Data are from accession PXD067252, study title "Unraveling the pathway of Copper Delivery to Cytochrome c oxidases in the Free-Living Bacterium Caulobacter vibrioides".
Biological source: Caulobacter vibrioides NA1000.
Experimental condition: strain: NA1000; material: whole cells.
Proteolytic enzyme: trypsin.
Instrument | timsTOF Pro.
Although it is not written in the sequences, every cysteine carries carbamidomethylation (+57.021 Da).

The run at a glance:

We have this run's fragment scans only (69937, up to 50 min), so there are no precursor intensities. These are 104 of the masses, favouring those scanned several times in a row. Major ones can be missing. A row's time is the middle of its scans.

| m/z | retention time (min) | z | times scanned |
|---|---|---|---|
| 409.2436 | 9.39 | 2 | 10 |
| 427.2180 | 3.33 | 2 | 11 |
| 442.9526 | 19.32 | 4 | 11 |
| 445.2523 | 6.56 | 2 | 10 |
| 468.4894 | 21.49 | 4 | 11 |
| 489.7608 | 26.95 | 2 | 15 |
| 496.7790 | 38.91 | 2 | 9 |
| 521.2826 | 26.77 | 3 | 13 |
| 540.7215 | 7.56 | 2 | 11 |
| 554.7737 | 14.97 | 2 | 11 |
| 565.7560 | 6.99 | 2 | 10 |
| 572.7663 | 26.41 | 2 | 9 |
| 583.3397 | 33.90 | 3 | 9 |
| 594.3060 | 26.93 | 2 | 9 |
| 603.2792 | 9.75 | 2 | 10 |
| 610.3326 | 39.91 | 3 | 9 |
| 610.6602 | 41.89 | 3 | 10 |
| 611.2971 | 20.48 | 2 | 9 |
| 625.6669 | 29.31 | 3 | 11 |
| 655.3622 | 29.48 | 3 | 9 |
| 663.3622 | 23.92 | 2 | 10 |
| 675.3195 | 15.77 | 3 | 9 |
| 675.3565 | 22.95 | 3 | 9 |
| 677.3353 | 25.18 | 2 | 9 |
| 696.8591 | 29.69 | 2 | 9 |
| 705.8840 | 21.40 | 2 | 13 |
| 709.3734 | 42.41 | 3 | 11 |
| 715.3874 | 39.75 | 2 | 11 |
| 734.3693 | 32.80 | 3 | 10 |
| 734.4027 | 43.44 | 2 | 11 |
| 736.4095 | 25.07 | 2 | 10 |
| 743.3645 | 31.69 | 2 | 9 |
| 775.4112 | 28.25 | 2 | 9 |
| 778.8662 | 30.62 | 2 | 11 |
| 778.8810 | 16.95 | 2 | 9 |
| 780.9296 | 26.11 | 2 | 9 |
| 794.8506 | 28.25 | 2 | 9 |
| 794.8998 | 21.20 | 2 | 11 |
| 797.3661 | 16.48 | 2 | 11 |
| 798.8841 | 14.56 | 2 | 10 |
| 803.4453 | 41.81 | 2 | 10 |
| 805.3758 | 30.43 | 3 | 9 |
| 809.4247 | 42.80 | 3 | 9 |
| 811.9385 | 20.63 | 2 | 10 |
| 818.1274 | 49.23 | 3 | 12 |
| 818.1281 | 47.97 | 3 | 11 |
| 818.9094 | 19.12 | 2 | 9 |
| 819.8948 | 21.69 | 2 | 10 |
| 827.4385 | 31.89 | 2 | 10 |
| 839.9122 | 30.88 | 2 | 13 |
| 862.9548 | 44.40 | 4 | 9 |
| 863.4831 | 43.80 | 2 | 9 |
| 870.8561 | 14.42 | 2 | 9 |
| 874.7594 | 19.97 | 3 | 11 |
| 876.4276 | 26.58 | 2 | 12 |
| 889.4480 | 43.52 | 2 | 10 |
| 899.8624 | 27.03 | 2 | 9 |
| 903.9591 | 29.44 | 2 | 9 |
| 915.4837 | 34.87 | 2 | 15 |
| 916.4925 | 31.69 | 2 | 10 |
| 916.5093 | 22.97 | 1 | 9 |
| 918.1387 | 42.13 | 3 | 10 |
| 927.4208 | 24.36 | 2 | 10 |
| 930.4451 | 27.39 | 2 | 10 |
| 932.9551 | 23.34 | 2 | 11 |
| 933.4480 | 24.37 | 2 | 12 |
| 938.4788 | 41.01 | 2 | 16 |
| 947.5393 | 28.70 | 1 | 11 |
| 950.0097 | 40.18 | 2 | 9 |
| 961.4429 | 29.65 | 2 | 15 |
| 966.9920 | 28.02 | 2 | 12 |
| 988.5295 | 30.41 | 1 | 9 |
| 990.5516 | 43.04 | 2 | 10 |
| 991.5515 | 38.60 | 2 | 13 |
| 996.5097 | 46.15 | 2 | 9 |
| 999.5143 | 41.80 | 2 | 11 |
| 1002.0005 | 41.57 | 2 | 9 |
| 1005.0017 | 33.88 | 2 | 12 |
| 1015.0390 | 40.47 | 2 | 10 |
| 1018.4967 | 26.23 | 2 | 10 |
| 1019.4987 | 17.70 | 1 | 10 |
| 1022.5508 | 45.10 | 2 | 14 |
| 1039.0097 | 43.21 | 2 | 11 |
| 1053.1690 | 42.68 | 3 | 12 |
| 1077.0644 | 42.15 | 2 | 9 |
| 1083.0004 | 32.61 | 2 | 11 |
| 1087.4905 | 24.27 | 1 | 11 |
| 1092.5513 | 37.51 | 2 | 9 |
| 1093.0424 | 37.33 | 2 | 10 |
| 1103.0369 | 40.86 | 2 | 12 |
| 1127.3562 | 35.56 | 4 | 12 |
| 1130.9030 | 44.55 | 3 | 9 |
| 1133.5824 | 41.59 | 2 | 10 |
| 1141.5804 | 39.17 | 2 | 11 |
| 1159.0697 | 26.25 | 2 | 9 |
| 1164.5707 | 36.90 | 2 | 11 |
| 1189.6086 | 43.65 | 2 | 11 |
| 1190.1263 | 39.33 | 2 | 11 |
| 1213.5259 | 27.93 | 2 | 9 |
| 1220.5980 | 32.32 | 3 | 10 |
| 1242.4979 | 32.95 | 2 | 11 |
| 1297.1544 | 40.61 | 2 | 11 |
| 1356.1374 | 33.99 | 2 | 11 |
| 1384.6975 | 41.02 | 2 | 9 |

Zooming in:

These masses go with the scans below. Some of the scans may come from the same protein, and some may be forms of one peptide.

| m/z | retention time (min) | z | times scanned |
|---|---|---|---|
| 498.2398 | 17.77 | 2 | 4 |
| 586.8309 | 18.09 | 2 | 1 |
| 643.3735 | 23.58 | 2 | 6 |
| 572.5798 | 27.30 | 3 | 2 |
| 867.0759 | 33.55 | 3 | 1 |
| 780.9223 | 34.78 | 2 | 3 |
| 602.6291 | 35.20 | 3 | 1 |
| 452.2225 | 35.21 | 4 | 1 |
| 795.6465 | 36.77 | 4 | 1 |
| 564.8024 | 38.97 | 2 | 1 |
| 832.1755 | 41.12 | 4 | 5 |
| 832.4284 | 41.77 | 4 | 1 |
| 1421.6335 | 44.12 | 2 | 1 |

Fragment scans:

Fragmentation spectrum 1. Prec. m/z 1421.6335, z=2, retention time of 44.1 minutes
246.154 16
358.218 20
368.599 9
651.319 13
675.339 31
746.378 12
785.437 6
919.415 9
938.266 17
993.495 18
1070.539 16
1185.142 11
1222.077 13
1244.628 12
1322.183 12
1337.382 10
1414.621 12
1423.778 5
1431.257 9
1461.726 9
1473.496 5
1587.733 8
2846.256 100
Proposed sequence: DLKDALEYAELAEMESDEDSLNDAR
Conf.: 0.60
What each peak is:
| m/z | ion |
|---|---|
| 675.339 | y6 |
| 246.154 | y2 |
| 1244.628 | b11-NH3 |
| 919.415 | y8 |
| 1461.726 | b13 |

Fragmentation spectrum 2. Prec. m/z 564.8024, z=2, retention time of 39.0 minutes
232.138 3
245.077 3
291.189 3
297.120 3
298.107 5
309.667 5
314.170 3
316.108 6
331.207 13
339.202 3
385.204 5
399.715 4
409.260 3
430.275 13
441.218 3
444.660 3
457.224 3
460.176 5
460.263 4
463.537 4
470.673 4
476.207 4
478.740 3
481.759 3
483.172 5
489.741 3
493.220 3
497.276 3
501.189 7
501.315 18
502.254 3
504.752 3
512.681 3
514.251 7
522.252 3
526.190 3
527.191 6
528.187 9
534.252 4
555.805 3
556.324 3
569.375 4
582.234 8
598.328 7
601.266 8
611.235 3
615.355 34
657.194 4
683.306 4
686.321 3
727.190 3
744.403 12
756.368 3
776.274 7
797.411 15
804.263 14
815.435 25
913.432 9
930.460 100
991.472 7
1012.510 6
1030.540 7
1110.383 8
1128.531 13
Proposed sequence: VVDAENAVVGR
Conf.: 0.99
What each peak is:
| m/z | ion |
|---|---|
| 930.460 | y9 |
| 615.355 | y6 |
| 815.435 | y8 |
| 501.315 | y5 |
| 331.207 | y3 |
| 430.275 | y4 |
| 744.403 | y7 |
| 913.432 | y9-NH3 |
| 514.251 | b5 |
| 598.328 | y6-NH3 |
| 1012.510 | y10-NH3 |
| 385.204 | b4 |
| 232.138 | y2 |
| 457.224 | y9-NH3^2 |
| 314.170 | b3 |

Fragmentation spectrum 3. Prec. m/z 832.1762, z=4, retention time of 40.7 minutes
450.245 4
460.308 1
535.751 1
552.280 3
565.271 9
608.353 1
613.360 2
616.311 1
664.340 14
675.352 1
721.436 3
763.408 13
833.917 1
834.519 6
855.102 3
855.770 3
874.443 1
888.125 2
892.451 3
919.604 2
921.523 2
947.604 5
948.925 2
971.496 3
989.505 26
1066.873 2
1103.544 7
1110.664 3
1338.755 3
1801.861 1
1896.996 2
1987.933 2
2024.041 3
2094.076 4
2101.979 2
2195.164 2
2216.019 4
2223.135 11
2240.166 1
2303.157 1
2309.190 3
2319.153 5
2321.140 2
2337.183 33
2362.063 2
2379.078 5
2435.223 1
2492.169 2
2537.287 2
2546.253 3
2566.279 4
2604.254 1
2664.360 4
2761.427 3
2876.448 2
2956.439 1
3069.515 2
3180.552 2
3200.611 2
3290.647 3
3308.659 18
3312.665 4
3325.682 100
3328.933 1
Proposed sequence: KQLTHLLIYNNGEHPHQAQNPEVVDFAGR
Conf.: 0.99
What each peak is:
| m/z | ion |
|---|---|
| 3325.682 | precursor |
| 2337.183 | b20 |
| 989.505 | y9 |
| 664.340 | y6 |
| 763.408 | y7 |
| 2223.135 | b19 |
| 565.271 | y5 |
| 1103.544 | y10 |
| 834.519 | b7 |
| 2319.153 | b20-H2O |
| 947.604 | b8 |
| 2379.078 | y21 |
| 2216.019 | y20 |
| 450.245 | y4 |
| 721.436 | b6 |
| 855.102 | b22^3 |
| 2761.427 | b24 |
| 1110.664 | b9 |
| 2024.041 | b17 |
| 552.280 | y10^2 |
| 892.451 | y8 |
| 971.496 | y9-H2O |
| 1338.755 | b11 |
| 2546.253 | b22-NH3 |
| 2309.190 | a20 |
| 3180.552 | y28-NH3 |
| 2492.169 | y22 |
| 3069.515 | y27 |
| 2101.979 | y19 |
| 888.125 | b23^3 |
| 1987.933 | y18 |
| 2362.063 | y21-NH3 |
| 919.604 | a8 |
| 2876.448 | b25 |
| 608.353 | b5 |
| 2956.439 | y26 |
| 1801.861 | y16 |
| 874.443 | y8-H2O |
| 675.352 | b17^3 |
| 616.311 | y11^2 |

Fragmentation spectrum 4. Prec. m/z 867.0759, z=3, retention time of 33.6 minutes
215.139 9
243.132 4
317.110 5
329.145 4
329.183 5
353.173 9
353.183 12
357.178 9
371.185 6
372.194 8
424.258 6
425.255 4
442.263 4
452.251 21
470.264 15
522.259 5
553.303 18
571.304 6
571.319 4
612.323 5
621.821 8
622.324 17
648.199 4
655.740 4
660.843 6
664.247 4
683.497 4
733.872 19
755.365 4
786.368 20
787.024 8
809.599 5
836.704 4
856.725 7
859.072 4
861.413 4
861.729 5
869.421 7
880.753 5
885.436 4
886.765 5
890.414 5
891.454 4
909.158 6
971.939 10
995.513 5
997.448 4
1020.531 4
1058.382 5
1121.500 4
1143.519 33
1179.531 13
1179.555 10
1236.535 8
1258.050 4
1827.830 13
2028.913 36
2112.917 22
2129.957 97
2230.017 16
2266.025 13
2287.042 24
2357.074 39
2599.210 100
Proposed sequence: EIAGVTSNDMDPQPTGRPGEWDVK
Conf.: 0.90
What each peak is:
| m/z | ion |
|---|---|
| 2599.210 | precursor |
| 2129.957 | y19 |
| 2357.074 | y22 |
| 2028.913 | y18 |
| 1143.519 | y21^2 |
| 2112.917 | y19-NH3 |
| 452.251 | b5-H2O |
| 786.368 | y22^3 |
| 733.872 | y13^2 |
| 553.303 | b6-H2O |
| 470.264 | b5 |
| 1827.830 | y16 |
| 353.183 | b4-H2O |
| 215.139 | a2 |
| 571.304 | b6 |
| 522.259 | y9^2 |
| 329.183 | int. AGVT |
| 317.110 | int. SND |
| 612.323 | y11-H2O^2 |
| 861.413 | precursor-NH3^3 |
| 243.132 | b2 |
| 755.365 | b8-NH3 |
| 442.263 | a5 |

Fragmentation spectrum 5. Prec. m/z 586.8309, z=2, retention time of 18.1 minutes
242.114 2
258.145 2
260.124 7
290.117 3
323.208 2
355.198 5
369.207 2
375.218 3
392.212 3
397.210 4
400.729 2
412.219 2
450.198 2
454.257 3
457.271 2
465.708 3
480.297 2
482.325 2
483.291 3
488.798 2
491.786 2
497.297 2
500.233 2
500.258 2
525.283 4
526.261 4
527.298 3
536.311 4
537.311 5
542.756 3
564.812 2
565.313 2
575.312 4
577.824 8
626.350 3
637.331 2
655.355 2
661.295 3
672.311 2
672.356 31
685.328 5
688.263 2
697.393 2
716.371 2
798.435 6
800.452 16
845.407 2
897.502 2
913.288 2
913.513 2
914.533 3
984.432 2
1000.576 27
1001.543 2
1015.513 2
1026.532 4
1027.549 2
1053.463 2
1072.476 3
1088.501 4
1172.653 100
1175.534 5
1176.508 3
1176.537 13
Proposed sequence: TASLKPAEVEK
Conf.: 0.99
What each peak is:
| m/z | ion |
|---|---|
| 1172.653 | precursor |
| 672.356 | y6 |
| 1000.576 | y9 |
| 800.452 | y7 |
| 577.824 | precursor-H2O^2 |
| 260.124 | b3 |
| 798.435 | b8 |
| 355.198 | b4-H2O |
| 536.311 | y10^2 |
| 397.210 | int. PAEV |
| 483.291 | b5-H2O |
| 527.298 | y10-H2O^2 |
| 392.212 | y7-NH3^2 |
| 258.145 | y2-H2O |
| 400.729 | y7^2 |
| 897.502 | b9 |
| 457.271 | y8^2 |
| 242.114 | b3-H2O |
| 491.786 | y9-H2O^2 |

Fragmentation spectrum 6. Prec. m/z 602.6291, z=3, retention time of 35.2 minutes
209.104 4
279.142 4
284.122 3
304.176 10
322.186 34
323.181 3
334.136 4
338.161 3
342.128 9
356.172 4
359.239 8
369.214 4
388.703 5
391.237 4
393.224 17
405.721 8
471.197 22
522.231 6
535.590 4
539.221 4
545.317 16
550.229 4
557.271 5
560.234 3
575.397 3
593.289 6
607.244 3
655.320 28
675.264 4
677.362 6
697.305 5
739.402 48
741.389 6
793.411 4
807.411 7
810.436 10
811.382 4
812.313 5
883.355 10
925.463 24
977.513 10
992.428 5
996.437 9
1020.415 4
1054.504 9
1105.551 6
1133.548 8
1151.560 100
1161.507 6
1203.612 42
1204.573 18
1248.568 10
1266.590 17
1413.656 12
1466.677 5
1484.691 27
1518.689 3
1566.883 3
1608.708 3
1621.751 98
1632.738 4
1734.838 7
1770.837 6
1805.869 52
Proposed sequence: ALHAFDPEDAHGWAIR
Conf.: 0.99
What each peak is:
| m/z | ion |
|---|---|
| 1151.560 | y10 |
| 1621.751 | y14 |
| 1805.869 | precursor |
| 739.402 | y6 |
| 322.186 | b3 |
| 655.320 | b6 |
| 1484.691 | y13 |
| 925.463 | y8 |
| 471.197 | int. HAFD |
| 1266.590 | y11 |
| 393.224 | b4 |
| 545.317 | y4 |
| 1413.656 | y12 |
| 1248.568 | y11-H2O |
| 810.436 | y7 |
| 304.176 | b3-H2O |
| 342.128 | int. DPE |
| 1054.504 | y9 |
| 996.437 | b9 |
| 1133.548 | y10-H2O |
| 359.239 | y3 |
| 405.721 | y7^2 |
| 1734.838 | y15 |
| 1466.677 | y13-H2O |
| 793.411 | y7-NH3 |
| 811.382 | y14^2 |
| 209.104 | int. HA |
| 356.172 | int. HAF |
| 550.229 | int. PEDAH |
| 607.244 | int. PEDAHG |
| 1518.689 | b14 |

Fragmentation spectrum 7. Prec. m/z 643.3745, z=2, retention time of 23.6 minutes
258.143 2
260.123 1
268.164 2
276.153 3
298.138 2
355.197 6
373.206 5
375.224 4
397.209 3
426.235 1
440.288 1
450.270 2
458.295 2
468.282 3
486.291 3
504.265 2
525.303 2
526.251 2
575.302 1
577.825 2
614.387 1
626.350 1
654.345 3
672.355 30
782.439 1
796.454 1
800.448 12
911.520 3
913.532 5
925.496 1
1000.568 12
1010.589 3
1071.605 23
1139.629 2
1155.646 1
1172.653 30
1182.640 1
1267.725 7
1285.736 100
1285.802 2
Against scan 5, this peptide measures about 113.09 Da heavier. Recurring here: that scan's y6, y7 and y9. Moved by the same mass: scan 5's b3 to 373.206 (b4 here), b8 to 911.520 (b9 here), b9 to 1010.589 (b10 here).
Proposed sequence: ITASLKPAEVEK
Conf.: 0.99
What each peak is:
| m/z | ion |
|---|---|
| 1285.736 | precursor |
| 1172.653 | y11 |
| 672.355 | y6 |
| 1071.605 | y10 |
| 800.448 | y7 |
| 1000.568 | y9 |
| 355.197 | b4-H2O |
| 913.532 | y8 |
| 373.206 | b4 |
| 375.224 | y3 |
| 911.520 | b9 |
| 654.345 | y6-H2O |
| 1010.589 | b10 |
| 397.209 | int. PAEV |
| 486.291 | b5 |
| 468.282 | b5-H2O |
| 276.153 | y2 |
| 526.251 | int. PAEVE |
| 1139.629 | b11 |
| 298.138 | int. PAE |
| 258.143 | y2-H2O |
| 458.295 | a5 |
| 268.164 | b3-H2O |
| 577.825 | y11-H2O^2 |
| 504.265 | y4 |
| 575.302 | y5 |
| 614.387 | b6 |
| 782.439 | y7-H2O |
| 426.235 | int. KPAE |
| 260.123 | int. TAS |

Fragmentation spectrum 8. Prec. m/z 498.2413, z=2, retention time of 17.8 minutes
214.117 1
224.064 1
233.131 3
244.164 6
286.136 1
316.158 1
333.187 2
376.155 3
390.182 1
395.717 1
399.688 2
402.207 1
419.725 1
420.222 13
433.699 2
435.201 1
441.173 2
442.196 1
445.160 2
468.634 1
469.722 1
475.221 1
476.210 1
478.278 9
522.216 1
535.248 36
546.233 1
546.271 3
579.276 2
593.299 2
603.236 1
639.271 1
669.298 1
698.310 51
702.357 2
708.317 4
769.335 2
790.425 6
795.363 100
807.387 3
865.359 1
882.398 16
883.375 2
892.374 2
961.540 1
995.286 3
Proposed sequence: ISPYDSSAR
Conf.: 0.99
What each peak is:
| m/z | ion |
|---|---|
| 795.363 | y7 |
| 698.310 | y6 |
| 535.248 | y5 |
| 882.398 | y8 |
| 420.222 | y4 |
| 333.187 | y3 |
| 316.158 | y3-NH3 |
| 402.207 | y4-H2O |
| 865.359 | y8-NH3 |

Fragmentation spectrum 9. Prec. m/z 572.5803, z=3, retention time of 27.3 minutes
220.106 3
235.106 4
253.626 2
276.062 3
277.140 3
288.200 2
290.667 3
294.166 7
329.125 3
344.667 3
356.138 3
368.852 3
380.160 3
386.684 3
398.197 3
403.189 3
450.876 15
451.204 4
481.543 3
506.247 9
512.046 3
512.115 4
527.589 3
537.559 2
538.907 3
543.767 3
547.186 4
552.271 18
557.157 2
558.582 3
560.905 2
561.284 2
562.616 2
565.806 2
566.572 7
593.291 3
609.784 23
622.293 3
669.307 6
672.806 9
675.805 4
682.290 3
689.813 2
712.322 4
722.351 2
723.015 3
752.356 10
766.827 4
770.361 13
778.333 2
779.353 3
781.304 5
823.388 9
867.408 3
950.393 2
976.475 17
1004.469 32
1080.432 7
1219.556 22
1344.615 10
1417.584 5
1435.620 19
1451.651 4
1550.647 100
Proposed sequence: HRPDYTPHVDCGDF
Conf.: 0.99
What each peak is:
| m/z | ion |
|---|---|
| 1550.647 | b13 |
| 1004.469 | b8 |
| 609.784 | b10^2 |
| 1435.620 | b12 |
| 552.271 | b9^2 |
| 976.475 | a8 |
| 770.361 | b6 |
| 752.356 | b6-H2O |
| 506.247 | b4 |
| 566.572 | precursor-H2O^3 |
| 294.166 | b2 |
| 669.307 | b5 |
| 1417.584 | b12-H2O |
| 766.827 | b13-H2O^2 |
| 277.140 | b2-NH3 |
| 867.408 | b7 |
| 543.767 | b9-NH3^2 |
| 253.626 | b4^2 |

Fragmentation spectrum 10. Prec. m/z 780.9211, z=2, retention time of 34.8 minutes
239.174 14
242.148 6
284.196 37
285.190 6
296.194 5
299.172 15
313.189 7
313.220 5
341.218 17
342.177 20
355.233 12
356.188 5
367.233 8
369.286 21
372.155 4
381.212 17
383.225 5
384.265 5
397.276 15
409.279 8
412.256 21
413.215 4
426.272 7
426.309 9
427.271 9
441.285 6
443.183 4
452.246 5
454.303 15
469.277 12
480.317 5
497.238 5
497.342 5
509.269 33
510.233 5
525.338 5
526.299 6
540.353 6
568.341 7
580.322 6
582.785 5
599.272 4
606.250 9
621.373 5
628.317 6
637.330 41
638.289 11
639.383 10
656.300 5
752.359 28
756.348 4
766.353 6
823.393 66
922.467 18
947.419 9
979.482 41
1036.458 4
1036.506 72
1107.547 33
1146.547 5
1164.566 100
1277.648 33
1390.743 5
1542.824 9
Proposed sequence: VALIGAGGVADGAGAYAK
Conf.: 0.99
What each peak is:
| m/z | ion |
|---|---|
| 1164.566 | y14 |
| 1036.506 | y12 |
| 823.393 | y9 |
| 979.482 | y11 |
| 637.330 | y7 |
| 284.196 | b3 |
| 1277.648 | y15 |
| 1107.547 | y13 |
| 509.269 | y5 |
| 752.359 | y8 |
| 369.286 | a4 |
| 922.467 | y10 |
| 381.212 | y3 |
| 397.276 | b4 |
| 454.303 | b5 |
| 299.172 | int. IGAG |
| 355.233 | int. ALIG |
| 639.383 | b8 |
| 426.309 | a5 |
| 242.148 | int. IGA |
| 525.338 | b6 |
| 1146.547 | y14-H2O |
| 1390.743 | y16 |
| 582.785 | y14^2 |
| 497.342 | a6 |
| 621.373 | b8-H2O |
| 452.246 | y4 |

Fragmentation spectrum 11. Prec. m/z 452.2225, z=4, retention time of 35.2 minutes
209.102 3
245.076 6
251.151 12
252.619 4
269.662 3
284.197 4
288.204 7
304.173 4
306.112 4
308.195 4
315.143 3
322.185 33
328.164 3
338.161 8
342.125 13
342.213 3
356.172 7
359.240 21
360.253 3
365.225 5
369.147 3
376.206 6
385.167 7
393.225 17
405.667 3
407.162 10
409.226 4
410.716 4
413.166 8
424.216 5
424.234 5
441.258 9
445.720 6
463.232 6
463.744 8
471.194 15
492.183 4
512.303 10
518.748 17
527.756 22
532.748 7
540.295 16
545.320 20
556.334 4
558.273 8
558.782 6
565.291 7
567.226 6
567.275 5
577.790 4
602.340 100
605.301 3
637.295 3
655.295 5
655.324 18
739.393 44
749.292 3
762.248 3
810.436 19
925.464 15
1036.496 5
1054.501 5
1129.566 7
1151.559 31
Same neutral mass as scan 6, in a different charge state and at about the same time. The peaks in common include that scan's b6, y3, y4, y6, y7, y8, y9 and y10.
Proposed sequence: ALHAFDPEDAHGWAIR
Conf.: 0.99
What each peak is:
| m/z | ion |
|---|---|
| 602.340 | y5 |
| 739.393 | y6 |
| 322.185 | b3 |
| 1151.559 | y10 |
| 527.756 | y9^2 |
| 359.240 | y3 |
| 545.320 | y4 |
| 810.436 | y7 |
| 655.324 | b6 |
| 518.748 | y9-H2O^2 |
| 393.225 | b4 |
| 540.295 | b5 |
| 925.464 | y8 |
| 251.151 | int. LH |
| 413.166 | int. PEDA |
| 288.204 | y2 |
| 356.172 | int. HAF |
| 463.232 | y8^2 |
| 245.076 | int. ED |
| 1036.496 | y9-H2O |
| 567.275 | y10-H2O^2 |
| 1054.501 | y9 |
| 304.173 | b3-H2O |
| 315.143 | int. GWA |
| 209.102 | int. HA |
| 328.164 | b6^2 |
| 342.213 | y3-NH3 |

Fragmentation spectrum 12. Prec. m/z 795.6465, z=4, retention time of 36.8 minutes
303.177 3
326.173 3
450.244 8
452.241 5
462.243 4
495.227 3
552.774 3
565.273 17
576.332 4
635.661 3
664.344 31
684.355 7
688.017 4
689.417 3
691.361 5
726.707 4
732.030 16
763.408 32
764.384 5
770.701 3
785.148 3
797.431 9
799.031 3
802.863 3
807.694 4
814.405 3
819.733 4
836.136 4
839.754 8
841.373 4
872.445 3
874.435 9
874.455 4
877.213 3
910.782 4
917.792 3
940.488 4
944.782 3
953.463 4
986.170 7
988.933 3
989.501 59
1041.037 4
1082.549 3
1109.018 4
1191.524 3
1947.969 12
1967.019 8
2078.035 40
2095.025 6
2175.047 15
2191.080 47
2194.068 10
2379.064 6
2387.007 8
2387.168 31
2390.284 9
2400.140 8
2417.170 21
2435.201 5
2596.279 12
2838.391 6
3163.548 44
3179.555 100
Proposed sequence: QLT[-18.0106]HLLIYNNGEHPHQAQNPEVVDFAGR
Conf.: 0.15
Close rivals: QLTHLLIYNNGE[-18.0106]HPHQAQNPEVVDFAGR, probability 0.10
What each peak is (best match):
| m/z | ion |
|---|---|
| 3179.555 | precursor |
| 989.501 | y9 |
| 2191.080 | b19 |
| 763.408 | y7 |
| 664.344 | y6 |
| 2417.170 | b21 |
| 565.273 | y5 |
| 874.435 | y8-H2O |
| 2400.140 | b21-NH3 |
| 450.244 | y4 |
| 2838.391 | y25-NH3 |
| 2379.064 | y21 |
| 462.243 | b4 |
| 910.782 | b24^3 |
| 303.177 | y3 |
| 326.173 | int. PEV |
| 872.445 | b23^3 |

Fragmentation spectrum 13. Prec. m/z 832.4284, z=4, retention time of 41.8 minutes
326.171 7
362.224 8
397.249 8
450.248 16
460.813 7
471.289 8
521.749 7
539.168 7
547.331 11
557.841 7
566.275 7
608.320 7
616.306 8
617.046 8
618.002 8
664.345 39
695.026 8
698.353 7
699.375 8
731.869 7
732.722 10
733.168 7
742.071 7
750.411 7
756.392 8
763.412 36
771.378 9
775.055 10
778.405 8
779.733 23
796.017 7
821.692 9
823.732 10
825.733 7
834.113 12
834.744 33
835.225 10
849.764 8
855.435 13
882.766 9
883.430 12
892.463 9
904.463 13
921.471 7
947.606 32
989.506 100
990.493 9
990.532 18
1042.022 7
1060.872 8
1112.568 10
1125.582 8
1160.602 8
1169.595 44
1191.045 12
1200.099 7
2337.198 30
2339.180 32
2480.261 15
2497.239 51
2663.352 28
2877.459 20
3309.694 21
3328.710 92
Compared with scan 3, the neutral mass is about 1.01 Da heavier. Recurring here: that scan's b8, y4, y6, y7, y8, y9 and y11^2. Shifted by that mass, divided by the ion's charge: that scan's b22^3 to 855.435, b25 to 2877.459.
Proposed sequence: KQLTHLLIYNN[+0.9840]GEHPHQAQNPEVVDFAGR
Conf.: 0.55
Close rivals: KQLTHLLIYN[+0.9840]NGEHPHQAQNPEVVDFAGR, probability 0.10; KQLTHLLIYNNGEHPHQ[+0.9840]AQNPEVVDFAGR, probability 0.10; KQLTHLLIYNNGEHPHQAQNPEVVDFAGR picked at isotope +1, probability 0.05
What each peak is (best match):
| m/z | ion |
|---|---|
| 989.506 | y9 |
| 1169.595 | b20^2 |
| 664.345 | y6 |
| 763.412 | y7 |
| 947.606 | b8 |
| 2663.352 | b23 |
| 2877.459 | b25 |
| 450.248 | y4 |
| 855.435 | b22^3 |
| 547.331 | b9-NH3^2 |
| 1112.568 | b19^2 |
| 892.463 | y8 |
| 616.306 | y11^2 |
| 1160.602 | b20-H2O^2 |
| 471.289 | b4 |
| 326.171 | int. PEV |
| 921.471 | b24^3 |

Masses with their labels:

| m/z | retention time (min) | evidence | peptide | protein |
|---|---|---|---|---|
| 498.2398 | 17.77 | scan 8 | ISPYDSSAR | prfB |
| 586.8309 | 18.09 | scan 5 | TASLKPAEVEK | rplM |
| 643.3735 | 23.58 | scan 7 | ITASLKPAEVEK | rplM |
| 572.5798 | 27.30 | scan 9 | HRPDYTPHVDCGDF | rplM |
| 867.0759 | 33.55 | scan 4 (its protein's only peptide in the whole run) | EIAGVTSNDMDPQPTGRPGEWDVK | Lipoprotein (A0A0H3CD14) (rests on one peptide) |
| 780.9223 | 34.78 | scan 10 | VALIGAGGVADGAGAYAK | Dihydroorotate dehydrogenase (quinone) (A0A0H3C744) |
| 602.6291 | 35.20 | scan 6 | ALHAFDPEDAHGWAIR | Dihydroorotate dehydrogenase (quinone) (A0A0H3C744) |
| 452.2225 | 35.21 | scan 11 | ALHAFDPEDAHGWAIR | Dihydroorotate dehydrogenase (quinone) (A0A0H3C744) |
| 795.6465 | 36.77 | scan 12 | QLT[-18.0106]HLLIYNNGEHPHQAQNPEVVDFAGR (only a guess) | rplM, if the peptide is right |
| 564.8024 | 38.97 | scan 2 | VVDAENAVVGR | rplM |
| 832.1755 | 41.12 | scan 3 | KQLTHLLIYNNGEHPHQAQNPEVVDFAGR | rplM |
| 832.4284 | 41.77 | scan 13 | KQLTHLLIYNN[+0.9840]GEHPHQAQNPEVVDFAGR (uncertain) | rplM, if the peptide is right |
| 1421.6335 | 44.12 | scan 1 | DLKDALEYAELAEMESDEDSLNDAR (uncertain) | prfB, if the peptide is right |

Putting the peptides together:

- Scans 2, 3, 5, 7 and 9: 5 peptides of Large ribosomal subunit protein uL13 (rplM, A0A0H3C7X8). These scans cover residues 4-15, 19-29, 42-55 and 121-149 of its 157 residues. Scans 12 and 13 may belong here too.
- Scans 6, 10 and 11: 2 peptides of Dihydroorotate dehydrogenase (quinone) (CCNA_00562, A0A0H3C744). These scans cover residues 10-25 and 287-304 of its 352 residues.